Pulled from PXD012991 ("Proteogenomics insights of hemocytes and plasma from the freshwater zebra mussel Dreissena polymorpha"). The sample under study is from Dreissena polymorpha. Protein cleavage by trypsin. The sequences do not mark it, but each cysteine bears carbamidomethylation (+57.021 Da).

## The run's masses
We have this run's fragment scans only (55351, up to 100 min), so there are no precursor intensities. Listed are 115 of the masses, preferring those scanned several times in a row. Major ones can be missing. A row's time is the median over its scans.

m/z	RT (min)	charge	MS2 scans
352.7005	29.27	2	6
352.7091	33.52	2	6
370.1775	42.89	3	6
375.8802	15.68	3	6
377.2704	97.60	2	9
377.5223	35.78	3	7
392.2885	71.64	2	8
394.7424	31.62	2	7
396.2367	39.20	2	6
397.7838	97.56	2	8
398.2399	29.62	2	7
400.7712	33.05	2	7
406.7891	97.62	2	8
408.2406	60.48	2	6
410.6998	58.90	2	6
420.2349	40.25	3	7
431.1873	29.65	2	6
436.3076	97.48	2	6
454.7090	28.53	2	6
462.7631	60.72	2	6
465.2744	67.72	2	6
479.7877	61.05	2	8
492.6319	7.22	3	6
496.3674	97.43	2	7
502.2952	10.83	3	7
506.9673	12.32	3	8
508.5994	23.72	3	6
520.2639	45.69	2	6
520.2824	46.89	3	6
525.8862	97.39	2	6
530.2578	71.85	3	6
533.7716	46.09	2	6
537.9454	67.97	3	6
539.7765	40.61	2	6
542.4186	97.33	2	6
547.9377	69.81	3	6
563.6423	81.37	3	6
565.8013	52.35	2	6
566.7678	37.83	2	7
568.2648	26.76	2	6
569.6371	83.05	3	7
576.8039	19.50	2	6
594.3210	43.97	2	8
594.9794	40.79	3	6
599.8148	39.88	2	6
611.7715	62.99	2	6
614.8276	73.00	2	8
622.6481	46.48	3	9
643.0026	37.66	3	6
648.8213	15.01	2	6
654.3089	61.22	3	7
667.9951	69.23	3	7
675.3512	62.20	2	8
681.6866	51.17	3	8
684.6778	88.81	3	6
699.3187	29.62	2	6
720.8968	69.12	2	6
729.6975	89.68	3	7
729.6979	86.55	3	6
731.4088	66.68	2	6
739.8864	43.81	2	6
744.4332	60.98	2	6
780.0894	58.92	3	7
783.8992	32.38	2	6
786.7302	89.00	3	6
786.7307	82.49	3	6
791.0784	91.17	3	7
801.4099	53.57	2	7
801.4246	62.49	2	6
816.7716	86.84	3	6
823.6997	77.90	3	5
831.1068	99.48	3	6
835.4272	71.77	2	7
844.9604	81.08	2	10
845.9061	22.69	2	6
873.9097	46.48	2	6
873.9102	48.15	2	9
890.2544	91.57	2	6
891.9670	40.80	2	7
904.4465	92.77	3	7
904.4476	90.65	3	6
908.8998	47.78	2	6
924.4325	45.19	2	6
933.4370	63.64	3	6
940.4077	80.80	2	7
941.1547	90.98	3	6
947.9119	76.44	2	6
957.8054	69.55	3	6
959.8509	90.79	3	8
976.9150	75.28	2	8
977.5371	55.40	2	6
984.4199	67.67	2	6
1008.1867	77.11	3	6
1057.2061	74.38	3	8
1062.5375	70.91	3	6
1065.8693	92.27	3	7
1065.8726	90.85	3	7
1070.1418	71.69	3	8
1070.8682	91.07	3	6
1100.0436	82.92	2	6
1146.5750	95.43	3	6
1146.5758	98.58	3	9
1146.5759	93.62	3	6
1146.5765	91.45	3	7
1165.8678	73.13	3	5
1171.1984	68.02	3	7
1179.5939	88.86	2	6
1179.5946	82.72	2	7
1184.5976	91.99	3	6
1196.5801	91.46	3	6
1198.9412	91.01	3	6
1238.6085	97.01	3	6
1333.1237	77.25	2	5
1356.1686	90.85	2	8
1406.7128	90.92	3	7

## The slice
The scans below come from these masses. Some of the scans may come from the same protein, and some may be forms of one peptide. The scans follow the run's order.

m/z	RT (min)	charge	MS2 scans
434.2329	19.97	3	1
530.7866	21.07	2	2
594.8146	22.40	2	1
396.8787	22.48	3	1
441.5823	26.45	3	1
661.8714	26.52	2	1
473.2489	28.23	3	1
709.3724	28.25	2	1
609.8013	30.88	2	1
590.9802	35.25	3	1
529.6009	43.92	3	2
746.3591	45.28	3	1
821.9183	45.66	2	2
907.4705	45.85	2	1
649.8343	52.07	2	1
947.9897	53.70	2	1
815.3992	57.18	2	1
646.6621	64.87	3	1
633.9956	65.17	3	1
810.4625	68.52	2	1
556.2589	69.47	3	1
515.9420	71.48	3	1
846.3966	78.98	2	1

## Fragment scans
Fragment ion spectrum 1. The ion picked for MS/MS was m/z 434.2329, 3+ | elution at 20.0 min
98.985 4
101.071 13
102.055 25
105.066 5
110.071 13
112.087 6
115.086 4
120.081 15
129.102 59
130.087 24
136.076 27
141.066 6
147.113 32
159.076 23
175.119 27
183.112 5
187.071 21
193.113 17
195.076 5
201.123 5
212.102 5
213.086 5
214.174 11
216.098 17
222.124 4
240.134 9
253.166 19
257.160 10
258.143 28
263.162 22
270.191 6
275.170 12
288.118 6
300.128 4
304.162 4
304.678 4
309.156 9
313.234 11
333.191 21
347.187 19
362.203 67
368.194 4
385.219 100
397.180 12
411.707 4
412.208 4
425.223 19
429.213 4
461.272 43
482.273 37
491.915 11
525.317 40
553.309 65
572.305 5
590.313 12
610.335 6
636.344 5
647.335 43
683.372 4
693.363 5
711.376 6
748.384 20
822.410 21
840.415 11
Assignment: IRDPATGEVSQK, probability 0.99
From: Cation-transporting P-type ATPase N-terminal domain-containing protein (DPMN_121501, A0A9D4JTL6)
Ions assigned:
98.985 4 ?
101.071 13 imm(Q)
102.055 25 imm(E)
105.066 5 ?
110.071 13 ?
112.087 6 imm(R-NH3)
115.086 4 ?
120.081 15 ?
129.102 59 y1-H2O
130.087 24 y1-NH3
136.076 27 ?
141.066 6 int TG-H2O
147.113 32 y1
159.076 23 int TG
175.119 27 ?
183.112 5 ?
187.071 21 int GE
193.113 17 b3++
195.076 5 ?
201.123 5 ?
212.102 5 ?
213.086 5 int DP
214.174 11 ?
216.098 17 int SQ
222.124 4 ?
240.134 9 ?
253.166 19 b2-NH3
257.160 10 y2-H2O
258.143 28 y2-NH3
263.162 22 ?
270.191 6 b2
275.170 12 y2
288.118 6 int TGE
300.128 4 ?
304.162 4 ?
304.678 4 ?
309.156 9 ?
313.234 11 ?
333.191 21 ?
347.187 19 b7-H2O++
362.203 67 y3
368.194 4 b3-NH3
385.219 100 b3
397.180 12 ?
411.707 4 b8-H2O++
412.208 4 ?
425.223 19 ?
429.213 4 ?
461.272 43 y4
482.273 37 b4
491.915 11 ?
525.317 40 a5
553.309 65 b5
572.305 5 y5-H2O
590.313 12 y5
610.335 6 ?
636.344 5 b6-H2O
647.335 43 y6
683.372 4 ?
693.363 5 b7-H2O
711.376 6 b7
748.384 20 y7
822.410 21 b8-H2O
840.415 11 b8

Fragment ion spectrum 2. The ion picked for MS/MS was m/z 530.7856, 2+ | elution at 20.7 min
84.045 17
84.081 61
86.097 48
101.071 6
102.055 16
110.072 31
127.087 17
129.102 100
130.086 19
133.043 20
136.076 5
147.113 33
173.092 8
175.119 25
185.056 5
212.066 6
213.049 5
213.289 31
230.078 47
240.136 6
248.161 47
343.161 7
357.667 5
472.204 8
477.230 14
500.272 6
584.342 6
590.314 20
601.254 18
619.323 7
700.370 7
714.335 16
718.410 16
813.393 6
Assignment: DNLKLNDTK, probability 0.99
From: Cation-transporting P-type ATPase N-terminal domain-containing protein (DPMN_121501, A0A9D4JTL6)
Ions assigned:
84.045 17 ?
84.081 61 imm(K-NH3)
86.097 48 imm(L/I)
101.071 6 ?
102.055 16 ?
110.072 31 ?
127.087 17 ?
129.102 100 y1-H2O
130.086 19 y1-NH3
133.043 20 ?
136.076 5 ?
147.113 33 y1
173.092 8 ?
175.119 25 ?
185.056 5 ?
212.066 6 b2-H2O
213.049 5 b2-NH3
213.289 31 ?
230.078 47 b2
240.136 6 ?
248.161 47 y2
343.161 7 b3
357.667 5 ?
472.204 8 ?
477.230 14 y4
500.272 6 ?
584.342 6 b5
590.314 20 y5
601.254 18 ?
619.323 7 ?
700.370 7 ?
714.335 16 ?
718.410 16 y6
813.393 6 ?

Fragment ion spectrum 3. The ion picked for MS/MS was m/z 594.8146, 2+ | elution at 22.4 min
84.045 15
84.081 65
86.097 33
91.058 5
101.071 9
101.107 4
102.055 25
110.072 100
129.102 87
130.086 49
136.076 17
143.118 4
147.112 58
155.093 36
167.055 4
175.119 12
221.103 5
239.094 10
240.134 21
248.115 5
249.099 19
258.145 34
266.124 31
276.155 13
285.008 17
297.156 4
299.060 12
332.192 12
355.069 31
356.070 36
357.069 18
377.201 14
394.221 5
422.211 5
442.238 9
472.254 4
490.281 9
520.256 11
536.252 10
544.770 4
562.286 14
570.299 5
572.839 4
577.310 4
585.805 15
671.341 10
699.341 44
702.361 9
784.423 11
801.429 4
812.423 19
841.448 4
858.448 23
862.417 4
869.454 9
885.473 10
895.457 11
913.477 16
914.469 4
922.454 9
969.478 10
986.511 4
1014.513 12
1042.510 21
Assignment: GLRDQELTEK, probability 0.99
From: MYG1 (DPMN_000785, A0A9D4RSG2)
Ions assigned:
84.045 15 imm(E-H2O)
84.081 65 imm(K-NH3)
86.097 33 imm(L/I)
91.058 5 ?
101.071 9 imm(Q)
101.107 4 imm(K)
102.055 25 imm(E)
110.072 100 ?
129.102 87 y1-H2O
130.086 49 y1-NH3
136.076 17 ?
143.118 4 a2
147.112 58 y1
155.093 36 ?
167.055 4 ?
175.119 12 ?
221.103 5 ?
239.094 10 ?
240.134 21 ?
248.115 5 ?
249.099 19 ?
258.145 34 y2-H2O
266.124 31 ?
276.155 13 y2
285.008 17 ?
297.156 4 ?
299.060 12 ?
332.192 12 ?
355.069 31 ?
356.070 36 ?
357.069 18 ?
377.201 14 y3
394.221 5 ?
422.211 5 ?
442.238 9 b4
472.254 4 ?
490.281 9 y4
520.256 11 ?
536.252 10 ?
544.770 4 ?
562.286 14 ?
570.299 5 b5
572.839 4 ?
577.310 4 ?
585.805 15 precursor-H2O++
671.341 10 a6
699.341 44 b6
702.361 9 ?
784.423 11 ?
801.429 4 ?
812.423 19 b7
841.448 4 ?
858.448 23 ?
862.417 4 y7
869.454 9 ?
885.473 10 a8
895.457 11 b8-H2O
913.477 16 b8
914.469 4 ?
922.454 9 ?
969.478 10 ?
986.511 4 ?
1014.513 12 a9
1042.510 21 b9

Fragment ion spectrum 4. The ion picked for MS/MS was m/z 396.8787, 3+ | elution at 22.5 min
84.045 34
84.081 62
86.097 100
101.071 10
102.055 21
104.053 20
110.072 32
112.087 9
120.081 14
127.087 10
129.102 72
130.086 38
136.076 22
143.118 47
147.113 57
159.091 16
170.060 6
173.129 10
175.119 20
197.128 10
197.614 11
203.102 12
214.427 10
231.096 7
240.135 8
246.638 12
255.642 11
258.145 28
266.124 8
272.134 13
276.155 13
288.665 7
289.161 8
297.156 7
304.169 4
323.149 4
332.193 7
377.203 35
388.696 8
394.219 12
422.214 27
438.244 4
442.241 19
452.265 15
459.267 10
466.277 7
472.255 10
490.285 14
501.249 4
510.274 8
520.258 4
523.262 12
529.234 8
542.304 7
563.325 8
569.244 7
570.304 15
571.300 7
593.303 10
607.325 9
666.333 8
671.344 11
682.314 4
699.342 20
Same neutral mass as scan 3, in a different charge state and at about the same time. Shared peaks include scan 3's b4, b5, b6, y1, y2, y3 and y4.
Assignment: GLRDQELTEK, probability 0.99
From: MYG1 (DPMN_000785, A0A9D4RSG2)
Ions assigned:
84.045 34 imm(E-H2O)
84.081 62 imm(K-NH3)
86.097 100 imm(L/I)
101.071 10 imm(Q)
102.055 21 imm(E)
104.053 20 ?
110.072 32 ?
112.087 9 imm(R-NH3)
120.081 14 ?
127.087 10 ?
129.102 72 y1-H2O
130.086 38 y1-NH3
136.076 22 ?
143.118 47 a2
147.113 57 y1
159.091 16 ?
170.060 6 ?
173.129 10 ?
175.119 20 ?
197.128 10 ?
197.614 11 ?
203.102 12 ?
214.427 10 ?
231.096 7 ?
240.135 8 ?
246.638 12 ?
255.642 11 ?
258.145 28 y2-H2O
266.124 8 ?
272.134 13 ?
276.155 13 y2
288.665 7 ?
289.161 8 ?
297.156 7 ?
304.169 4 ?
323.149 4 ?
332.193 7 ?
377.203 35 y3
388.696 8 ?
394.219 12 ?
422.214 27 ?
438.244 4 ?
442.241 19 b4
452.265 15 ?
459.267 10 ?
466.277 7 ?
472.255 10 ?
490.285 14 y4
501.249 4 y8-NH3++
510.274 8 ?
520.258 4 ?
523.262 12 ?
529.234 8 int RDQE
542.304 7 a5
563.325 8 ?
569.244 7 ?
570.304 15 b5
571.300 7 ?
593.303 10 ?
607.325 9 ?
666.333 8 ?
671.344 11 a6
682.314 4 b6-NH3
699.342 20 b6

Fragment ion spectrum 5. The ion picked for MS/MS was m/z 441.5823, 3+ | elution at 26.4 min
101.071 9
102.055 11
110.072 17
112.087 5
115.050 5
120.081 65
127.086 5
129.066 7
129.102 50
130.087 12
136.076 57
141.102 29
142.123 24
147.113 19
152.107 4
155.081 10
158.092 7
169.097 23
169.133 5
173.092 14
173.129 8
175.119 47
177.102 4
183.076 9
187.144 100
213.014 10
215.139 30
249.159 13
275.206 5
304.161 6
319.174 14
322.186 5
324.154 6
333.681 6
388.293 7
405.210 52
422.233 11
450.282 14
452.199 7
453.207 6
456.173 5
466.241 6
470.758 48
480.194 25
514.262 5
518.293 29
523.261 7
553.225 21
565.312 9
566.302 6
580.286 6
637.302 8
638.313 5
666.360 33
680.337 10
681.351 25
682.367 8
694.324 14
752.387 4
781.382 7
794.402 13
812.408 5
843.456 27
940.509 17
Assignment: ITPAPPENDIKK, probability 0.99
From: Poly [ADP-ribose] polymerase (DPMN_097140, A0A9D4R635)
Ions assigned:
101.071 9 ?
102.055 11 imm(E)
110.072 17 ?
112.087 5 ?
115.050 5 ?
120.081 65 ?
127.086 5 ?
129.066 7 ?
129.102 50 y1-H2O
130.087 12 y1-NH3
136.076 57 ?
141.102 29 ?
142.123 24 ?
147.113 19 y1
152.107 4 ?
155.081 10 ?
158.092 7 ?
169.097 23 ?
169.133 5 ?
173.092 14 ?
173.129 8 ?
175.119 47 ?
177.102 4 ?
183.076 9 ?
187.144 100 a2
213.014 10 ?
215.139 30 b2
249.159 13 ?
275.206 5 y2
304.161 6 ?
319.174 14 ?
322.186 5 ?
324.154 6 int PPE
333.681 6 ?
388.293 7 y3
405.210 52 ?
422.233 11 y7++
450.282 14 ?
452.199 7 ?
453.207 6 ?
456.173 5 int PEND
466.241 6 ?
470.758 48 y8++
480.194 25 ?
514.262 5 ?
518.293 29 ?
523.261 7 ?
553.225 21 int PPEND
565.312 9 ?
566.302 6 ?
580.286 6 ?
637.302 8 ?
638.313 5 ?
666.360 33 ?
680.337 10 ?
681.351 25 ?
682.367 8 ?
694.324 14 ?
752.387 4 ?
781.382 7 ?
794.402 13 ?
812.408 5 ?
843.456 27 y7
940.509 17 y8

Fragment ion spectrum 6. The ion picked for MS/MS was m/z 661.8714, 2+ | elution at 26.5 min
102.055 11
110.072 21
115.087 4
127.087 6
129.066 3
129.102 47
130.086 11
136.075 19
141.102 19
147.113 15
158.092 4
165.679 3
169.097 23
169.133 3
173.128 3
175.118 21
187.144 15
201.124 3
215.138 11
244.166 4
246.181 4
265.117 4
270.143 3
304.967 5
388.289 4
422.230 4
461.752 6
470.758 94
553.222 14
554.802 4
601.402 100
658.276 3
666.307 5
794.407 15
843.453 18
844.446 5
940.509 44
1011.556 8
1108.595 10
Same neutral mass as scan 5, at another charge and at about the same time. Recurring here: scan 5's b2, y1, y3, y7, y7++, y8 and y8++.
Assignment: ITPAPPENDIKK, probability 0.99
From: Poly [ADP-ribose] polymerase (DPMN_097140, A0A9D4R635)
Ions assigned:
102.055 11 imm(E)
110.072 21 ?
115.087 4 ?
127.087 6 ?
129.066 3 ?
129.102 47 y1-H2O
130.086 11 y1-NH3
136.075 19 ?
141.102 19 int PA-CO
147.113 15 y1
158.092 4 ?
165.679 3 ?
169.097 23 int PA
169.133 3 ?
173.128 3 ?
175.118 21 ?
187.144 15 a2
201.124 3 ?
215.138 11 b2
244.166 4 ?
246.181 4 ?
265.117 4 ?
270.143 3 int TPA
304.967 5 ?
388.289 4 y3
422.230 4 y7++
461.752 6 y8-H2O++
470.758 94 y8++
553.222 14 int PPEND
554.802 4 y10++
601.402 100 ?
658.276 3 ?
666.307 5 int PPENDI
794.407 15 ?
843.453 18 y7
844.446 5 ?
940.509 44 y8
1011.556 8 ?
1108.595 10 y10

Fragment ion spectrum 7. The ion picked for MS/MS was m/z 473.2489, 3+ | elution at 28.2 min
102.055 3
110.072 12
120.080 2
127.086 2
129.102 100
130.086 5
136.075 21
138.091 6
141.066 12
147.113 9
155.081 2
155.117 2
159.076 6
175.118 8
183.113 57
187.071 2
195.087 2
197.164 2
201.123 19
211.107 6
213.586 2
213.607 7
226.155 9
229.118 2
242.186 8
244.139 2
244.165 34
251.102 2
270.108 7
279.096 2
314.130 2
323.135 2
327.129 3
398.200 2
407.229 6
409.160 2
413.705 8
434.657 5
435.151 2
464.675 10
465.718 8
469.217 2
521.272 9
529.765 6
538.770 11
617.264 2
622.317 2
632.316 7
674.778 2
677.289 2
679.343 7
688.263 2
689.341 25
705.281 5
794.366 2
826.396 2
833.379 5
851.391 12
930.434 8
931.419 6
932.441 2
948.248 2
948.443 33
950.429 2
Assignment: EVIKPGDGTNYPK, probability 0.99
From: peptidylprolyl isomerase (DPMN_176995, A0A9D4EAW6)
Ions assigned:
102.055 3 a1
110.072 12 ?
120.080 2 ?
127.086 2 ?
129.102 100 y1-H2O
130.086 5 y1-NH3
136.075 21 imm(Y)
138.091 6 ?
141.066 12 ?
147.113 9 y1
155.081 2 ?
155.117 2 ?
159.076 6 ?
175.118 8 ?
183.113 57 ?
187.071 2 ?
195.087 2 ?
197.164 2 ?
201.123 19 a2
211.107 6 b2-H2O
213.586 2 ?
213.607 7 ?
226.155 9 y2-H2O
229.118 2 b2
242.186 8 ?
244.139 2 ?
244.165 34 y2
251.102 2 ?
270.108 7 int PGD
279.096 2 ?
314.130 2 ?
323.135 2 ?
327.129 3 int PGDG
398.200 2 ?
407.229 6 y3
409.160 2 ?
413.705 8 ?
434.657 5 ?
435.151 2 ?
464.675 10 ?
465.718 8 y9-H2O++
469.217 2 ?
521.272 9 y4
529.765 6 y10-H2O++
538.770 11 y10++
617.264 2 ?
622.317 2 y5
632.316 7 ?
674.778 2 ?
677.289 2 ?
679.343 7 y6
688.263 2 ?
689.341 25 ?
705.281 5 ?
794.366 2 y7
826.396 2 ?
833.379 5 y8-H2O
851.391 12 y8
930.434 8 y9-H2O
931.419 6 y9-NH3
932.441 2 ?
948.248 2 ?
948.443 33 y9
950.429 2 ?

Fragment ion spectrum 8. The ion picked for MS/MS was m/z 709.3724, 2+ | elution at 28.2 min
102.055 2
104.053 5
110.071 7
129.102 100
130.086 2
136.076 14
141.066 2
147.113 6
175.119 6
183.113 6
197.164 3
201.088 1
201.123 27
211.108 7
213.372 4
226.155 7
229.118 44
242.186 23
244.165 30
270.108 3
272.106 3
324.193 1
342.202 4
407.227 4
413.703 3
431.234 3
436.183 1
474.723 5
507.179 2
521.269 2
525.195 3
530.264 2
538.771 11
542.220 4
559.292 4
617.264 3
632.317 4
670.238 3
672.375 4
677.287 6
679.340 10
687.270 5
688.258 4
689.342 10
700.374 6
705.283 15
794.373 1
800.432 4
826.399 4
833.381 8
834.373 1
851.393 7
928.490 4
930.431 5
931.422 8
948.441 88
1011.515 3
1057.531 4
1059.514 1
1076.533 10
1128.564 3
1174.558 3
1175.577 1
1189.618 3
The same neutral mass as scan 7, in a different charge state and at about the same time. The peaks in common include scan 7's y2, y3, y4, y6, y7, y8, y9 and y10++.
Assignment: EVIKPGDGTNYPK, probability 0.99
From: peptidylprolyl isomerase (DPMN_176995, A0A9D4EAW6)
Ions assigned:
102.055 2 a1
104.053 5 ?
110.071 7 ?
129.102 100 y1-H2O
130.086 2 y1-NH3
136.076 14 imm(Y)
141.066 2 ?
147.113 6 y1
175.119 6 ?
183.113 6 ?
197.164 3 ?
201.088 1 ?
201.123 27 a2
211.108 7 b2-H2O
213.372 4 ?
226.155 7 y2-H2O
229.118 44 b2
242.186 23 int IK
244.165 30 y2
270.108 3 int PGD
272.106 3 ?
324.193 1 b3-H2O
342.202 4 b3
407.227 4 y3
413.703 3 ?
431.234 3 ?
436.183 1 int GTNY
474.723 5 y9++
507.179 2 ?
521.269 2 y4
525.195 3 ?
530.264 2 y10-NH3++
538.771 11 y10++
542.220 4 int PGDGTN
559.292 4 ?
617.264 3 ?
632.317 4 ?
670.238 3 ?
672.375 4 ?
677.287 6 ?
679.340 10 y6
687.270 5 ?
688.258 4 ?
689.342 10 ?
700.374 6 ?
705.283 15 ?
794.373 1 y7
800.432 4 ?
826.399 4 ?
833.381 8 y8-H2O
834.373 1 y8-NH3
851.393 7 y8
928.490 4 ?
930.431 5 y9-H2O
931.422 8 y9-NH3
948.441 88 y9
1011.515 3 b10
1057.531 4 ?
1059.514 1 y10-NH3
1076.533 10 y10
1128.564 3 ?
1174.558 3 b11
1175.577 1 ?
1189.618 3 y11

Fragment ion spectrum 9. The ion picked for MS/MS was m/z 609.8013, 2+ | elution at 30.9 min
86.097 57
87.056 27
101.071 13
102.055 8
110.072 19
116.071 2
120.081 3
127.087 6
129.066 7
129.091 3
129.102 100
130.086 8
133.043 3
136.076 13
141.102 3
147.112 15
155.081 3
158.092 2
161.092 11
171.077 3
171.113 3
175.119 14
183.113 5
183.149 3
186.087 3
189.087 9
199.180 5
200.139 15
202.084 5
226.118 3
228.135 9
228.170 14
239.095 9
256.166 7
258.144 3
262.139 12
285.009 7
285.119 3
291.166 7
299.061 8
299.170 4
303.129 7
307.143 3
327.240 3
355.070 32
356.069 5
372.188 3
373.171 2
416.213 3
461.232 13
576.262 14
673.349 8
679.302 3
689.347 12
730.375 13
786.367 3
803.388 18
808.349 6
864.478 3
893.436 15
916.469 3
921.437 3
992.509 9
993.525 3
Assignment: TSNLNLDAQDK, probability 0.99
From: Poly [ADP-ribose] polymerase (DPMN_097140, A0A9D4R635)
Ions assigned:
86.097 57 imm(L/I)
87.056 27 imm(N)
101.071 13 imm(Q)
102.055 8 ?
110.072 19 ?
116.071 2 ?
120.081 3 ?
127.087 6 ?
129.066 7 ?
129.091 3 ?
129.102 100 y1-H2O
130.086 8 y1-NH3
133.043 3 ?
136.076 13 ?
141.102 3 ?
147.112 15 y1
155.081 3 ?
158.092 2 ?
161.092 11 a2
171.077 3 b2-H2O
171.113 3 ?
175.119 14 ?
183.113 5 ?
183.149 3 ?
186.087 3 ?
189.087 9 b2
199.180 5 ?
200.139 15 ?
202.084 5 ?
226.118 3 ?
228.135 9 ?
228.170 14 ?
239.095 9 ?
256.166 7 ?
258.144 3 ?
262.139 12 y2
285.009 7 ?
285.119 3 b3-H2O
291.166 7 ?
299.061 8 ?
299.170 4 ?
303.129 7 b3
307.143 3 ?
327.240 3 ?
355.070 32 ?
356.069 5 ?
372.188 3 y3-H2O
373.171 2 y3-NH3
416.213 3 b4
461.232 13 y4
576.262 14 y5
673.349 8 ?
679.302 3 ?
689.347 12 y6
730.375 13 ?
786.367 3 y7-NH3
803.388 18 y7
808.349 6 ?
864.478 3 ?
893.436 15 ?
916.469 3 y8
921.437 3 ?
992.509 9 ?
993.525 3 ?
Another precursor seems to contribute: VKVYGPGLDSGK (2+, m/z 610.34): b2 228.170, y3 291.166, b3 327.240, y7 673.349, y8 730.375, y9 893.436, y10 992.509

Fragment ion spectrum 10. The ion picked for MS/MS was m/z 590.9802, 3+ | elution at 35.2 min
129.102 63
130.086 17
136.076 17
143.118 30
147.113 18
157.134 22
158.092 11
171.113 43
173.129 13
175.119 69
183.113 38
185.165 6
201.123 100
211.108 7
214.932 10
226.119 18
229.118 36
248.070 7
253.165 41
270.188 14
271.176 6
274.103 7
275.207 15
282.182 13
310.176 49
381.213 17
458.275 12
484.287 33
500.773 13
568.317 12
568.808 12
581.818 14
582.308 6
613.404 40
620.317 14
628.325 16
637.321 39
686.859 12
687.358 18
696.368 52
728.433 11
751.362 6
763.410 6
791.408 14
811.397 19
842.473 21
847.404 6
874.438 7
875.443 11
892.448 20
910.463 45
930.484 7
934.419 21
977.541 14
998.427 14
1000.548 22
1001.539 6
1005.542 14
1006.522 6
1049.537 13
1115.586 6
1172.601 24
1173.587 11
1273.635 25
Assignment: EVVAVTGDGTNDGPALKK, probability 0.99
From: Cation-transporting P-type ATPase N-terminal domain-containing protein (DPMN_121501, A0A9D4JTL6)
Ions assigned:
129.102 63 y1-H2O
130.086 17 y1-NH3
136.076 17 ?
143.118 30 ?
147.113 18 y1
157.134 22 ?
158.092 11 ?
171.113 43 ?
173.129 13 ?
175.119 69 ?
183.113 38 ?
185.165 6 ?
201.123 100 a2
211.108 7 b2-H2O
214.932 10 ?
226.119 18 int GPA
229.118 36 b2
248.070 7 ?
253.165 41 ?
270.188 14 ?
271.176 6 ?
274.103 7 int TGD
275.207 15 y2
282.182 13 int PAL
310.176 49 b3-H2O
381.213 17 b4-H2O
458.275 12 ?
484.287 33 ?
500.773 13 y10++
568.317 12 ?
568.808 12 ?
581.818 14 ?
582.308 6 ?
613.404 40 y6
620.317 14 ?
628.325 16 y13-H2O++
637.321 39 y13++
686.859 12 y14++
687.358 18 y14++ isotope
696.368 52 ?
728.433 11 y7
751.362 6 ?
763.410 6 ?
791.408 14 ?
811.397 19 ?
842.473 21 y8
847.404 6 ?
874.438 7 ?
875.443 11 ?
892.448 20 ?
910.463 45 ?
930.484 7 ?
934.419 21 ?
977.541 14 ?
998.427 14 ?
1000.548 22 y10
1001.539 6 ?
1005.542 14 ?
1006.522 6 ?
1049.537 13 ?
1115.586 6 y11
1172.601 24 y12
1173.587 11 ?
1273.635 25 y13
Another precursor seems to contribute: IRVDSGYTIR (2+, m/z 590.33): y1 175.119, b4 484.287, y6 696.368, b7 791.408, y7 811.397, b8 892.448, y8 910.463, b9 1005.542

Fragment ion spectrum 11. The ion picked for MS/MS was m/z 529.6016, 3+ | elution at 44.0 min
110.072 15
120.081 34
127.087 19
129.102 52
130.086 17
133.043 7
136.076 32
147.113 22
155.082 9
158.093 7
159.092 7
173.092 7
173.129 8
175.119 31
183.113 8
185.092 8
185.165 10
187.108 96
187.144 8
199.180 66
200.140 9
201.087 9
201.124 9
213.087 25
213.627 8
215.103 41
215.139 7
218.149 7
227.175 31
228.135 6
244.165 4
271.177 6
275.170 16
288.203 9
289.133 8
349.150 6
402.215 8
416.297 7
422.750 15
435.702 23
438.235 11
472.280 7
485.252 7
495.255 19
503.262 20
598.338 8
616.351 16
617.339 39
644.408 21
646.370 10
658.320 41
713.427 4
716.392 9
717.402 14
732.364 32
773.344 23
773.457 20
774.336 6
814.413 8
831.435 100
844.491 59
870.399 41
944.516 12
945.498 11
Assignment: CKLTITPDYGYGAK, probability 0.99
From: peptidylprolyl isomerase (DPMN_176995, A0A9D4EAW6)
Ions assigned:
110.072 15 ?
120.081 34 ?
127.087 19 ?
129.102 52 y1-H2O
130.086 17 y1-NH3
133.043 7 a1
136.076 32 imm(Y)
147.113 22 y1
155.082 9 ?
158.093 7 ?
159.092 7 ?
173.092 7 ?
173.129 8 ?
175.119 31 ?
183.113 8 ?
185.092 8 ?
185.165 10 ?
187.108 96 ?
187.144 8 ?
199.180 66 ?
200.140 9 y2-H2O
201.087 9 ?
201.124 9 y2-NH3
213.087 25 ?
213.627 8 ?
215.103 41 ?
215.139 7 ?
218.149 7 y2
227.175 31 ?
228.135 6 ?
244.165 4 ?
271.177 6 ?
275.170 16 y3
288.203 9 ?
289.133 8 b2
349.150 6 int GYGA
402.215 8 b3
416.297 7 ?
422.750 15 ?
435.702 23 y8++
438.235 11 y4
472.280 7 ?
485.252 7 b4-H2O
495.255 19 y5
503.262 20 b4
598.338 8 b5-H2O
616.351 16 b5
617.339 39 ?
644.408 21 ?
646.370 10 ?
658.320 41 y6
713.427 4 ?
716.392 9 ?
717.402 14 b6
732.364 32 ?
773.344 23 y7
773.457 20 ?
774.336 6 ?
814.413 8 ?
831.435 100 ?
844.491 59 ?
870.399 41 y8
944.516 12 ?
945.498 11 ?

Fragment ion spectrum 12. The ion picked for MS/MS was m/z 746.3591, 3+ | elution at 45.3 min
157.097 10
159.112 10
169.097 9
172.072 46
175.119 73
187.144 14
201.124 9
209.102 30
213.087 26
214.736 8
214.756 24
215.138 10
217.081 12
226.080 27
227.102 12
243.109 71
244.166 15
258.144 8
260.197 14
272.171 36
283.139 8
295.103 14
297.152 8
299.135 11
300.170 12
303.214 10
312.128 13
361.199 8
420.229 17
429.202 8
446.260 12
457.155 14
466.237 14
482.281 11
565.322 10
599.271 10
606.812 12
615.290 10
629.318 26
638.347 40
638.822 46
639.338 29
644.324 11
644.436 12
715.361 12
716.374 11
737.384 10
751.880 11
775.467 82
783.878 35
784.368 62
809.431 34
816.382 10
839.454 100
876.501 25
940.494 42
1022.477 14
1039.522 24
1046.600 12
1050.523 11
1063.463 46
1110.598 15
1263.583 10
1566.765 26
Assignment: NGASVNQPDEDGLTPIM(+15.99)HAVR, probability 0.99
From: Poly [ADP-ribose] polymerase (DPMN_097140, A0A9D4R635)
Ions assigned:
157.097 10 ?
159.112 10 ?
169.097 9 ?
172.072 46 b2
175.119 73 y1
187.144 14 ?
201.124 9 ?
209.102 30 ?
213.087 26 ?
214.736 8 ?
214.756 24 ?
215.138 10 ?
217.081 12 ?
226.080 27 b3-NH3
227.102 12 ?
243.109 71 b3
244.166 15 ?
258.144 8 int ASV
260.197 14 ?
272.171 36 ?
283.139 8 ?
295.103 14 ?
297.152 8 ?
299.135 11 ?
300.170 12 ?
303.214 10 ?
312.128 13 b4-H2O
361.199 8 ?
420.229 17 y7++
429.202 8 b5
446.260 12 ?
457.155 14 int PDED
466.237 14 ?
482.281 11 y4
565.322 10 y5-CH4SO
599.271 10 ?
606.812 12 ?
615.290 10 ?
629.318 26 y5
638.347 40 ?
638.822 46 ?
639.338 29 ?
644.324 11 ?
644.436 12 ?
715.361 12 ?
716.374 11 ?
737.384 10 ?
751.880 11 y14-CH4SO++
775.467 82 ?
783.878 35 y14++
784.368 62 ?
809.431 34 ?
816.382 10 ?
839.454 100 y7
876.501 25 y8-CH4SO
940.494 42 y8
1022.477 14 ?
1039.522 24 ?
1046.600 12 y10-CH4SO
1050.523 11 ?
1063.463 46 ?
1110.598 15 y10
1263.583 10 ?
1566.765 26 y14

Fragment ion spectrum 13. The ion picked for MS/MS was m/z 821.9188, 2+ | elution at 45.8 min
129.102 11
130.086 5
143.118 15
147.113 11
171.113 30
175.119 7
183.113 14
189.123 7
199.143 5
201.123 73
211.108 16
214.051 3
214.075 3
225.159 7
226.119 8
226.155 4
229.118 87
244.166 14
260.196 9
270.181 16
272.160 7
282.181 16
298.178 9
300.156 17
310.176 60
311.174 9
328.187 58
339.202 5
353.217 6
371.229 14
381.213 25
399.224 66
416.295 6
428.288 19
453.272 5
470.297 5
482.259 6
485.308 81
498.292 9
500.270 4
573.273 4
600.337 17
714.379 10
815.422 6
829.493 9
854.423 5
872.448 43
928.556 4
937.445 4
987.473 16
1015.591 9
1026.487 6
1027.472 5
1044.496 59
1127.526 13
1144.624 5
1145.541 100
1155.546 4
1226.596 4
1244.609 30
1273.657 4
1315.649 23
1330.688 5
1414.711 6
Compared with scan 10, this peptide measures about 128.10 Da lighter. Shared peaks include that scan's b2 and y1. Shifted by that mass: that scan's y6 to 485.308 (y5 here), y7 to 600.337 (y6 here), y8 to 714.379 (y7 here), y10 to 872.448 (y9 here), y11 to 987.473 (y10 here).
Assignment: EVVAVTGDGTNDGPALK, probability 0.99
From: Cation-transporting P-type ATPase N-terminal domain-containing protein (DPMN_121501, A0A9D4JTL6)
Ions assigned:
129.102 11 y1-H2O
130.086 5 y1-NH3
143.118 15 int VA-CO
147.113 11 y1
171.113 30 int VA
175.119 7 ?
183.113 14 ?
189.123 7 ?
199.143 5 int VV
201.123 73 a2
211.108 16 b2-H2O
214.051 3 ?
214.075 3 ?
225.159 7 ?
226.119 8 int GPA
226.155 4 ?
229.118 87 b2
244.166 14 ?
260.196 9 y2
270.181 16 int VVA
272.160 7 int AVT
282.181 16 int PAL
298.178 9 ?
300.156 17 ?
310.176 60 b3-H2O
311.174 9 ?
328.187 58 b3
339.202 5 int GPAL
353.217 6 ?
371.229 14 a4
381.213 25 b4-H2O
399.224 66 b4
416.295 6 ?
428.288 19 y4
453.272 5 ?
470.297 5 a5
482.259 6 ?
485.308 81 y5
498.292 9 b5
500.270 4 ?
573.273 4 y12++
600.337 17 y6
714.379 10 y7
815.422 6 y8
829.493 9 ?
854.423 5 ?
872.448 43 y9
928.556 4 ?
937.445 4 ?
987.473 16 y10
1015.591 9 ?
1026.487 6 ?
1027.472 5 y11-NH3
1044.496 59 y11
1127.526 13 y12-H2O
1144.624 5 ?
1145.541 100 y12
1155.546 4 ?
1226.596 4 y13-H2O
1244.609 30 y13
1273.657 4 ?
1315.649 23 y14
1330.688 5 ?
1414.711 6 y15

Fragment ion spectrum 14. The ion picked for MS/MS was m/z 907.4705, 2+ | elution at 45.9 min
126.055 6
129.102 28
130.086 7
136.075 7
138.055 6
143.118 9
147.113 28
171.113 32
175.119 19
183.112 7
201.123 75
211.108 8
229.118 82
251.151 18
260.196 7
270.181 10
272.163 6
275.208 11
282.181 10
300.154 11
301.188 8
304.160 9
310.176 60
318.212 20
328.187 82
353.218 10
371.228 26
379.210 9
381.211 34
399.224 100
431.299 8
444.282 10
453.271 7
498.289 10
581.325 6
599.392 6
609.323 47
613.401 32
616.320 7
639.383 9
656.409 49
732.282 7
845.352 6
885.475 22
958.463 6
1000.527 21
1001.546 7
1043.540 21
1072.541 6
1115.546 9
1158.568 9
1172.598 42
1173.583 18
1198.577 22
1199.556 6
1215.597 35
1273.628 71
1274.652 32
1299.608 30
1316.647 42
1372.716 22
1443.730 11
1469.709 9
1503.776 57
Relative to scan 10, this peptide measures about 43.01 Da heavier. The peaks in common include that scan's b2 and y1. Shifted by that mass: scan 10's y2 to 318.212, y6 to 656.409, y8 to 885.475, y10 to 1043.540, y11 to 1158.568.
Assignment: EVVAVTGDGTNDGPALK(+43.01)K, probability 0.90
From: Cation-transporting P-type ATPase N-terminal domain-containing protein (DPMN_121501, A0A9D4JTL6)
Ions assigned:
126.055 6 ?
129.102 28 y1-H2O
130.086 7 y1-NH3
136.075 7 ?
138.055 6 ?
143.118 9 int VA-CO
147.113 28 y1
171.113 32 int VA
175.119 19 ?
183.112 7 ?
201.123 75 a2
211.108 8 b2-H2O
229.118 82 b2
251.151 18 ?
260.196 7 ?
270.181 10 int VVA
272.163 6 int AVT
275.208 11 ?
282.181 10 int PAL
300.154 11 ?
301.188 8 y2-NH3
304.160 9 ?
310.176 60 b3-H2O
318.212 20 y2
328.187 82 b3
353.218 10 ?
371.228 26 a4
379.210 9 ?
381.211 34 b4-H2O
399.224 100 b4
431.299 8 y3
444.282 10 ?
453.271 7 ?
498.289 10 b5
581.325 6 b6-H2O
599.392 6 y5
609.323 47 ?
613.401 32 ?
616.320 7 ?
639.383 9 y6-NH3
656.409 49 y6
732.282 7 ?
845.352 6 ?
885.475 22 y8
958.463 6 ?
1000.527 21 ?
1001.546 7 ?
1043.540 21 y10
1072.541 6 ?
1115.546 9 ?
1158.568 9 y11
1172.598 42 ?
1173.583 18 ?
1198.577 22 y12-NH3
1199.556 6 ?
1215.597 35 y12
1273.628 71 ?
1274.652 32 ?
1299.608 30 y13-NH3
1316.647 42 y13
1372.716 22 ?
1443.730 11 ?
1469.709 9 y15-NH3
1503.776 57 ?

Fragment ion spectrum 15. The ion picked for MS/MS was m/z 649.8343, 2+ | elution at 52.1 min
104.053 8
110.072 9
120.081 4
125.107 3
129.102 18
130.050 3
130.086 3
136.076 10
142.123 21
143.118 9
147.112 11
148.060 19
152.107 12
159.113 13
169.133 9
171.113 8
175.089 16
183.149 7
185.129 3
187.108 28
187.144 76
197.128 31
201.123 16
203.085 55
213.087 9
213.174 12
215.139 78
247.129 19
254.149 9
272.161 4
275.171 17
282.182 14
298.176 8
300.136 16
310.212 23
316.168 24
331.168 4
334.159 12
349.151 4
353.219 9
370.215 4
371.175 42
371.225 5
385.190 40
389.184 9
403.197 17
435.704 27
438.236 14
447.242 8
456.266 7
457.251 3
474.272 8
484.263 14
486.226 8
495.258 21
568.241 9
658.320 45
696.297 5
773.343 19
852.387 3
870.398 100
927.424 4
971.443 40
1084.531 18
Against scan 11, this peptide measures about 288.13 Da lighter. Recurring here: that scan's y1, y3, y4, y5, y6, y7, y8 and y8++. Moved by the same mass: scan 11's b4 to 215.139 (b2 here).
Assignment: LTITPDYGYGAK, probability 0.99
From: peptidylprolyl isomerase (DPMN_176995, A0A9D4EAW6)
Ions assigned:
104.053 8 ?
110.072 9 ?
120.081 4 ?
125.107 3 ?
129.102 18 y1-H2O
130.050 3 ?
130.086 3 y1-NH3
136.076 10 imm(Y)
142.123 21 ?
143.118 9 ?
147.112 11 y1
148.060 19 ?
152.107 12 ?
159.113 13 ?
169.133 9 ?
171.113 8 ?
175.089 16 ?
183.149 7 ?
185.129 3 ?
187.108 28 ?
187.144 76 a2
197.128 31 b2-H2O
201.123 16 y2-NH3
203.085 55 ?
213.087 9 int PD
213.174 12 ?
215.139 78 b2
247.129 19 ?
254.149 9 ?
272.161 4 ?
275.171 17 y3
282.182 14 ?
298.176 8 ?
300.136 16 ?
310.212 23 b3-H2O
316.168 24 ?
331.168 4 ?
334.159 12 ?
349.151 4 int GYGA
353.219 9 ?
370.215 4 ?
371.175 42 ?
371.225 5 ?
385.190 40 ?
389.184 9 ?
403.197 17 ?
435.704 27 y8++
438.236 14 y4
447.242 8 ?
456.266 7 ?
457.251 3 ?
474.272 8 ?
484.263 14 ?
486.226 8 y9++
495.258 21 y5
568.241 9 ?
658.320 45 y6
696.297 5 ?
773.343 19 y7
852.387 3 y8-H2O
870.398 100 y8
927.424 4 ?
971.443 40 y9
1084.531 18 y10

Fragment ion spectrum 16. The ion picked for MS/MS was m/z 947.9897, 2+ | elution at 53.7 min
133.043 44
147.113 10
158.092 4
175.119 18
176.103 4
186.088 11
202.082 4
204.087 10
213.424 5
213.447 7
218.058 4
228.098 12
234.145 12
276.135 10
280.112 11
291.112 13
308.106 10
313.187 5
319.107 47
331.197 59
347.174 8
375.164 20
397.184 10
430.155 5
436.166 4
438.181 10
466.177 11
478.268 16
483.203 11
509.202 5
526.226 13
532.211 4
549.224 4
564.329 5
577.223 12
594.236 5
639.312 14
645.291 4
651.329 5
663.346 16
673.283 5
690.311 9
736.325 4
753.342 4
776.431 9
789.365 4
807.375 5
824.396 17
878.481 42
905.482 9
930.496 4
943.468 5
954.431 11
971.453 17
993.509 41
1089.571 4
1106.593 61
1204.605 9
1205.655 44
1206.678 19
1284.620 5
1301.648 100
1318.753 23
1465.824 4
Assignment: ANEDFLVLDGKEFNKR, probability 0.99
From: Cation-transporting P-type ATPase N-terminal domain-containing protein (DPMN_121501, A0A9D4JTL6)
Ions assigned:
133.043 44 ?
147.113 10 ?
158.092 4 a2
175.119 18 y1
176.103 4 ?
186.088 11 b2
202.082 4 ?
204.087 10 ?
213.424 5 ?
213.447 7 ?
218.058 4 ?
228.098 12 ?
234.145 12 ?
276.135 10 ?
280.112 11 ?
291.112 13 ?
308.106 10 ?
313.187 5 ?
319.107 47 ?
331.197 59 ?
347.174 8 ?
375.164 20 ?
397.184 10 ?
430.155 5 b4
436.166 4 ?
438.181 10 ?
466.177 11 ?
478.268 16 ?
483.203 11 ?
509.202 5 ?
526.226 13 ?
532.211 4 ?
549.224 4 ?
564.329 5 y4
577.223 12 b5
594.236 5 ?
639.312 14 ?
645.291 4 ?
651.329 5 ?
663.346 16 ?
673.283 5 b6-NH3
690.311 9 b6
736.325 4 ?
753.342 4 ?
776.431 9 ?
789.365 4 b7
807.375 5 ?
824.396 17 ?
878.481 42 y7
905.482 9 ?
930.496 4 ?
943.468 5 ?
954.431 11 ?
971.453 17 ?
993.509 41 y8
1089.571 4 y9-NH3
1106.593 61 y9
1204.605 9 ?
1205.655 44 y10
1206.678 19 ?
1284.620 5 ?
1301.648 100 ?
1318.753 23 y11
1465.824 4 y12

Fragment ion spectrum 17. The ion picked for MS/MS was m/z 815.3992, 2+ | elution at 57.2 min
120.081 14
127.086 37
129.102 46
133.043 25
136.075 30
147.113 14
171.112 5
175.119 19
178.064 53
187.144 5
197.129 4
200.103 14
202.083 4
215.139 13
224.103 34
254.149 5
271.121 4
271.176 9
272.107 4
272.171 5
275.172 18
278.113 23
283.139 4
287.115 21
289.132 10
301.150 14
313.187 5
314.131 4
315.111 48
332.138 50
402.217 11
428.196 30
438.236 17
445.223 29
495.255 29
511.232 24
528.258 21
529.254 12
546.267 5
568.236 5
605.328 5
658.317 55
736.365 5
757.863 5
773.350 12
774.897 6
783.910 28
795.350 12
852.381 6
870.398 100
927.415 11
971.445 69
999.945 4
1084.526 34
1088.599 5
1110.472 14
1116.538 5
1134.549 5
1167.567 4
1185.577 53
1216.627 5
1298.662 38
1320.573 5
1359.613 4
Against scan 11, this peptide measures about 43.00 Da heavier. The peaks in common include scan 11's y1, y3, y4, y5, y6, y7 and y8. Moved by the same mass: that scan's b2 to 332.138, b3 to 445.223, b4 to 546.267.
Assignment: CK(+43.01)LTITPDYGYGAK, probability 0.90
From: peptidylprolyl isomerase (DPMN_176995, A0A9D4EAW6)
Ions assigned:
120.081 14 ?
127.086 37 ?
129.102 46 y1-H2O
133.043 25 a1
136.075 30 imm(Y)
147.113 14 y1
171.112 5 ?
175.119 19 ?
178.064 53 ?
187.144 5 int LT-CO
197.129 4 int LT-H2O
200.103 14 ?
202.083 4 ?
215.139 13 int LT
224.103 34 ?
254.149 5 ?
271.121 4 ?
271.176 9 ?
272.107 4 ?
272.171 5 ?
275.172 18 y3
278.113 23 int GYG
283.139 4 ?
287.115 21 ?
289.132 10 ?
301.150 14 ?
313.187 5 ?
314.131 4 b2-H2O
315.111 48 b2-NH3
332.138 50 b2
402.217 11 ?
428.196 30 b3-NH3
438.236 17 y4
445.223 29 b3
495.255 29 y5
511.232 24 ?
528.258 21 b4-H2O
529.254 12 ?
546.267 5 b4
568.236 5 ?
605.328 5 ?
658.317 55 y6
736.365 5 ?
757.863 5 ?
773.350 12 y7
774.897 6 ?
783.910 28 ?
795.350 12 ?
852.381 6 y8-H2O
870.398 100 y8
927.415 11 ?
971.445 69 y9
999.945 4 ?
1084.526 34 y10
1088.599 5 ?
1110.472 14 ?
1116.538 5 ?
1134.549 5 ?
1167.567 4 y11-H2O
1185.577 53 y11
1216.627 5 ?
1298.662 38 y12
1320.573 5 ?
1359.613 4 ?

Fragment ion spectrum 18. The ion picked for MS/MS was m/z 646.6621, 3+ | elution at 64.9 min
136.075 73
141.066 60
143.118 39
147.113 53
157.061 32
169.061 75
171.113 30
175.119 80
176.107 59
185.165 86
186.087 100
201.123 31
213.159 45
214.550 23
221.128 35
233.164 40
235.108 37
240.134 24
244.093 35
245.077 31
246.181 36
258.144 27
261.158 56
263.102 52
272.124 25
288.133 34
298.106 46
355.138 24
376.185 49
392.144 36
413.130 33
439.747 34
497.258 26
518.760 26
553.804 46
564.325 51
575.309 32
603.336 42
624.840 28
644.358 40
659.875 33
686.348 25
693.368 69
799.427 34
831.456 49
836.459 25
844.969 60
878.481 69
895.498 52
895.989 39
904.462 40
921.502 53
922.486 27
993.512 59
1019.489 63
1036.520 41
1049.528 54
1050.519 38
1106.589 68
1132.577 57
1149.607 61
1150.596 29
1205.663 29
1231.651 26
Assignment: not identified

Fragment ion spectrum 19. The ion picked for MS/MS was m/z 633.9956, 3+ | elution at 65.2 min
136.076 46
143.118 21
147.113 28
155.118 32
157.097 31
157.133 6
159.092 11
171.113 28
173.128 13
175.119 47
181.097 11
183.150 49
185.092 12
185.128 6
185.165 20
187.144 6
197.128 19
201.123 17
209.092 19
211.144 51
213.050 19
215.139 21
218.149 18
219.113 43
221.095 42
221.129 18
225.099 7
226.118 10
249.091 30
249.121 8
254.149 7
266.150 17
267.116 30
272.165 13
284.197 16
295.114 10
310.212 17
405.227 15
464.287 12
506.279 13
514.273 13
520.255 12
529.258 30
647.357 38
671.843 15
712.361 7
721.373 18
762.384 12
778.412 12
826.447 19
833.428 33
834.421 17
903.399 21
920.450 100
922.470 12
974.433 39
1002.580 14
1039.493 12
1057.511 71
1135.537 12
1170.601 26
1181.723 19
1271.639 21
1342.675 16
Assignment: M(+15.99)TPLVATLHSADLEMVR, probability 0.99
From: Poly [ADP-ribose] polymerase (DPMN_097140, A0A9D4R635)
Ions assigned:
136.076 46 ?
143.118 21 ?
147.113 28 ?
155.118 32 ?
157.097 31 ?
157.133 6 ?
159.092 11 ?
171.113 28 ?
173.128 13 ?
175.119 47 y1
181.097 11 ?
183.150 49 ?
185.092 12 b2-CH4SO
185.128 6 ?
185.165 20 ?
187.144 6 ?
197.128 19 ?
201.123 17 ?
209.092 19 ?
211.144 51 ?
213.050 19 ?
215.139 21 ?
218.149 18 ?
219.113 43 ?
221.095 42 a2
221.129 18 ?
225.099 7 ?
226.118 10 ?
249.091 30 b2
249.121 8 ?
254.149 7 ?
266.150 17 ?
267.116 30 ?
272.165 13 ?
284.197 16 int LVA
295.114 10 ?
310.212 17 int PLV
405.227 15 y3
464.287 12 ?
506.279 13 ?
514.273 13 ?
520.255 12 y9-H2O++
529.258 30 y9++
647.357 38 y5
671.843 15 y12++
712.361 7 b7-H2O
721.373 18 y13++
762.384 12 y6
778.412 12 ?
826.447 19 y15++
833.428 33 y7
834.421 17 ?
903.399 21 ?
920.450 100 y8
922.470 12 ?
974.433 39 ?
1002.580 14 ?
1039.493 12 y9-H2O
1057.511 71 y9
1135.537 12 ?
1170.601 26 y10
1181.723 19 ?
1271.639 21 y11
1342.675 16 y12

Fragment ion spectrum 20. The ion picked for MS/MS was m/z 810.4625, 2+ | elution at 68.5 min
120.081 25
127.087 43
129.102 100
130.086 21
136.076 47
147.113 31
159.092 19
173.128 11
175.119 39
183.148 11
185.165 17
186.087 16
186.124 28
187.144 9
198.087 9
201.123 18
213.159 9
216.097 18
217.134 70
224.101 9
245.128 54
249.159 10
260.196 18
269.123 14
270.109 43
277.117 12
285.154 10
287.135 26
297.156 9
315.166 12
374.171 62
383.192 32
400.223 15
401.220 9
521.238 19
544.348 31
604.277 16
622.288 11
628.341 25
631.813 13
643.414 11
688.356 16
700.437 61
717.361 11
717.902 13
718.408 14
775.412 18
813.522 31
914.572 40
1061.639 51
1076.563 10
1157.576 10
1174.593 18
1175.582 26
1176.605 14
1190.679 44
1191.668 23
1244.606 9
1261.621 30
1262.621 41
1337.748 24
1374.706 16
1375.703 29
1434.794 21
Assignment: GKPFEFTIGVGQVIK, probability 0.99
From: peptidylprolyl isomerase (DPMN_176995, A0A9D4EAW6)
Ions assigned:
120.081 25 imm(F)
127.087 43 ?
129.102 100 y1-H2O
130.086 21 y1-NH3
136.076 47 ?
147.113 31 y1
159.092 19 ?
173.128 11 ?
175.119 39 ?
183.148 11 ?
185.165 17 ?
186.087 16 ?
186.124 28 b2
187.144 9 ?
198.087 9 ?
201.123 18 ?
213.159 9 ?
216.097 18 ?
217.134 70 ?
224.101 9 ?
245.128 54 ?
249.159 10 ?
260.196 18 y2
269.123 14 ?
270.109 43 ?
277.117 12 ?
285.154 10 int VGQ
287.135 26 ?
297.156 9 ?
315.166 12 ?
374.171 62 int PFE
383.192 32 ?
400.223 15 ?
401.220 9 ?
521.238 19 int PFEF
544.348 31 y5
604.277 16 ?
622.288 11 int PFEFT
628.341 25 ?
631.813 13 ?
643.414 11 y6
688.356 16 b6-H2O
700.437 61 y7
717.361 11 ?
717.902 13 y13++
718.408 14 y13++ isotope
775.412 18 ?
813.522 31 y8
914.572 40 y9
1061.639 51 y10
1076.563 10 b10
1157.576 10 ?
1174.593 18 ?
1175.582 26 ?
1176.605 14 ?
1190.679 44 y11
1191.668 23 ?
1244.606 9 ?
1261.621 30 ?
1262.621 41 ?
1337.748 24 y12
1374.706 16 ?
1375.703 29 ?
1434.794 21 y13

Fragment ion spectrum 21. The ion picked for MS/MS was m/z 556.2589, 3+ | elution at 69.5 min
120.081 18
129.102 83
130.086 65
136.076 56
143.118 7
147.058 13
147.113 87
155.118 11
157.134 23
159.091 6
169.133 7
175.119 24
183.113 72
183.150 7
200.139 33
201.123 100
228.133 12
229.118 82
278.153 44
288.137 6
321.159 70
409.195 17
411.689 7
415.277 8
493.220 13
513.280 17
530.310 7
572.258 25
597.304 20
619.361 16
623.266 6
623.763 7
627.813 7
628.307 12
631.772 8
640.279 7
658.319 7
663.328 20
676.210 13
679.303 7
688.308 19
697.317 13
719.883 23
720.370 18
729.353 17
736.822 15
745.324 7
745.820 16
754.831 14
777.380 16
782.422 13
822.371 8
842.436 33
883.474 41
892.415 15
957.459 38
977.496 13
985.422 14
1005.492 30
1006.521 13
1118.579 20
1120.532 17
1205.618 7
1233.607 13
Assignment: unidentified

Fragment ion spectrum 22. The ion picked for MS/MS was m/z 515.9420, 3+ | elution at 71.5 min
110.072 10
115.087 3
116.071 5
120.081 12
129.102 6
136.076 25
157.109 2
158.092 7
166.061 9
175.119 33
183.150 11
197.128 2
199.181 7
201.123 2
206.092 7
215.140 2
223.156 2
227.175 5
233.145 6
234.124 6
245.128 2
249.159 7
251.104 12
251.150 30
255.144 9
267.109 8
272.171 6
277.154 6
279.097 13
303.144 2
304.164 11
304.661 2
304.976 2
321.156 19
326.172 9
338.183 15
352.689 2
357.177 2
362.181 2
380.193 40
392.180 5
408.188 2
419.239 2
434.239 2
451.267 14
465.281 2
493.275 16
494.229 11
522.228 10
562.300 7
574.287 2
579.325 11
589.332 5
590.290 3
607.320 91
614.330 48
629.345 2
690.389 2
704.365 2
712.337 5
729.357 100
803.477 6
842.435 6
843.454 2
Assignment: IHEINPLDYIYR, probability 0.99
From: Poly [ADP-ribose] polymerase (DPMN_097140, A0A9D4R635)
Ions assigned:
110.072 10 imm(H)
115.087 3 ?
116.071 5 ?
120.081 12 ?
129.102 6 ?
136.076 25 imm(Y)
157.109 2 y1-H2O
158.092 7 y1-NH3
166.061 9 ?
175.119 33 y1
183.150 11 ?
197.128 2 ?
199.181 7 ?
201.123 2 ?
206.092 7 ?
215.140 2 ?
223.156 2 a2
227.175 5 ?
233.145 6 ?
234.124 6 ?
245.128 2 ?
249.159 7 int YI-CO
251.104 12 int DY-CO
251.150 30 b2
255.144 9 ?
267.109 8 int HE
272.171 6 ?
277.154 6 int YI
279.097 13 int DY
303.144 2 ?
304.164 11 b5++
304.661 2 ?
304.976 2 ?
321.156 19 y2-NH3
326.172 9 int PLD
338.183 15 y2
352.689 2 b6++
357.177 2 int EIN
362.181 2 b3-H2O
380.193 40 b3
392.180 5 int LDY
408.188 2 ?
419.239 2 ?
434.239 2 y3-NH3
451.267 14 y3
465.281 2 a4
493.275 16 b4
494.229 11 ?
522.228 10 ?
562.300 7 ?
574.287 2 ?
579.325 11 a5
589.332 5 ?
590.290 3 b5-NH3
607.320 91 b5
614.330 48 y4
629.345 2 ?
690.389 2 ?
704.365 2 ?
712.337 5 y5-NH3
729.357 100 y5
803.477 6 ?
842.435 6 y6
843.454 2 ?

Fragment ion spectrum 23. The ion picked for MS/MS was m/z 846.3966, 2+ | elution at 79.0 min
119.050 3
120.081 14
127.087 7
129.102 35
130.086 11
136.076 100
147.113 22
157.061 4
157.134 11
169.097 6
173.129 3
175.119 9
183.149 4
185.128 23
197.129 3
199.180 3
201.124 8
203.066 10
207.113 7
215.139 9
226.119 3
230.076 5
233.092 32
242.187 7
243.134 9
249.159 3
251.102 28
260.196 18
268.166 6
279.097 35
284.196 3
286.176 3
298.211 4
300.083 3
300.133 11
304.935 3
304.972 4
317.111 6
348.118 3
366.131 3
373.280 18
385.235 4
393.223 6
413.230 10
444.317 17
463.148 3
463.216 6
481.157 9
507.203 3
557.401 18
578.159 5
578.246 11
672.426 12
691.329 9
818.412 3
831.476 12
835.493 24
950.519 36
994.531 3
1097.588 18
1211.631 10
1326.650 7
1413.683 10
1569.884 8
Assignment: YDSDNFDYDLALLK, probability 0.99
From: Peptidase S1 domain-containing protein (DPMN_026703, A0A9D4RDS5)
Ions assigned:
119.050 3 ?
120.081 14 imm(F)
127.087 7 ?
129.102 35 y1-H2O
130.086 11 y1-NH3
136.076 100 imm(Y)
147.113 22 y1
157.061 4 ?
157.134 11 int LA-CO
169.097 6 ?
173.129 3 ?
175.119 9 ?
183.149 4 ?
185.128 23 int LA
197.129 3 ?
199.180 3 ?
201.124 8 ?
203.066 10 int DS
207.113 7 ?
215.139 9 ?
226.119 3 ?
230.076 5 int DN
233.092 32 ?
242.187 7 y2-H2O
243.134 9 ?
249.159 3 ?
251.102 28 a2
260.196 18 y2
268.166 6 ?
279.097 35 b2
284.196 3 ?
286.176 3 ?
298.211 4 int LAL
300.083 3 ?
300.133 11 ?
304.935 3 ?
304.972 4 ?
317.111 6 int SDN
348.118 3 b3-H2O
366.131 3 b3
373.280 18 y3
385.235 4 ?
393.223 6 ?
413.230 10 ?
444.317 17 y4
463.148 3 b4-H2O
463.216 6 int YDLA
481.157 9 b4
507.203 3 ?
557.401 18 y5
578.159 5 ?
578.246 11 ?
672.426 12 y6
691.329 9 ?
818.412 3 ?
831.476 12 ?
835.493 24 y7
950.519 36 y8
994.531 3 ?
1097.588 18 y9
1211.631 10 y10
1326.650 7 y11
1413.683 10 y12
1569.884 8 ?

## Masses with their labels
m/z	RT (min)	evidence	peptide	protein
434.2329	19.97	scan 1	IRDPATGEVSQK	Cation-transporting P-type ATPase N-terminal domain-containing protein (A0A9D4JTL6)
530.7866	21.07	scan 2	DNLKLNDTK	Cation-transporting P-type ATPase N-terminal domain-containing protein (A0A9D4JTL6)
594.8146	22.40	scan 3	GLRDQELTEK	MYG1 (A0A9D4RSG2)
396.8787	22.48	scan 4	GLRDQELTEK	MYG1 (A0A9D4RSG2)
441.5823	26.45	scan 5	ITPAPPENDIKK	Poly [ADP-ribose] polymerase (A0A9D4R635)
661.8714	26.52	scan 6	ITPAPPENDIKK	Poly [ADP-ribose] polymerase (A0A9D4R635)
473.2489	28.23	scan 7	EVIKPGDGTNYPK	peptidylprolyl isomerase (A0A9D4EAW6)
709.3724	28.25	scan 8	EVIKPGDGTNYPK	peptidylprolyl isomerase (A0A9D4EAW6)
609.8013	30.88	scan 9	TSNLNLDAQDK	Poly [ADP-ribose] polymerase (A0A9D4R635)
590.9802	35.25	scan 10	EVVAVTGDGTNDGPALKK	Cation-transporting P-type ATPase N-terminal domain-containing protein (A0A9D4JTL6)
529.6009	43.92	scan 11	CKLTITPDYGYGAK	peptidylprolyl isomerase (A0A9D4EAW6)
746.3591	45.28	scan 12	NGASVNQPDEDGLTPIM(+15.99)HAVR	Poly [ADP-ribose] polymerase (A0A9D4R635)
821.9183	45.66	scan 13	EVVAVTGDGTNDGPALK	Cation-transporting P-type ATPase N-terminal domain-containing protein (A0A9D4JTL6)
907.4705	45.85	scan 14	EVVAVTGDGTNDGPALK(+43.01)K	Cation-transporting P-type ATPase N-terminal domain-containing protein (A0A9D4JTL6)
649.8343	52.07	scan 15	LTITPDYGYGAK	peptidylprolyl isomerase (A0A9D4EAW6)
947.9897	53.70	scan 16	ANEDFLVLDGKEFNKR	Cation-transporting P-type ATPase N-terminal domain-containing protein (A0A9D4JTL6)
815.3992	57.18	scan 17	CK(+43.01)LTITPDYGYGAK	peptidylprolyl isomerase (A0A9D4EAW6)
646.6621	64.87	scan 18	not assigned	-
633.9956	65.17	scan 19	M(+15.99)TPLVATLHSADLEMVR	Poly [ADP-ribose] polymerase (A0A9D4R635)
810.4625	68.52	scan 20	GKPFEFTIGVGQVIK	peptidylprolyl isomerase (A0A9D4EAW6)
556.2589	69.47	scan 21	not assigned	-
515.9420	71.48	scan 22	IHEINPLDYIYR	Poly [ADP-ribose] polymerase (A0A9D4R635)
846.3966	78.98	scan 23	YDSDNFDYDLALLK	Peptidase S1 domain-containing protein (A0A9D4RDS5)

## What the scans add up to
- Scans 1, 2, 10, 13, 14 and 16: 5 peptides of Cation-transporting P-type ATPase N-terminal domain-containing protein (DPMN_121501, A0A9D4JTL6). These scans cover residues 803-811, 881-908 and 945-962 of its 969 residues.
- Scans 5, 6, 9, 12, 19 and 22: 5 peptides of Poly [ADP-ribose] polymerase (DPMN_097140, A0A9D4R635). These scans cover residues 87-103, 108-128, 281-291, 395-406 and 684-695 of its 903 residues.
- Scans 7, 8, 11, 15, 17 and 20: 4 peptides of peptidylprolyl isomerase (DPMN_176995, A0A9D4EAW6). These scans cover residues 6-18, 44-58 and 73-86 of its 93 residues.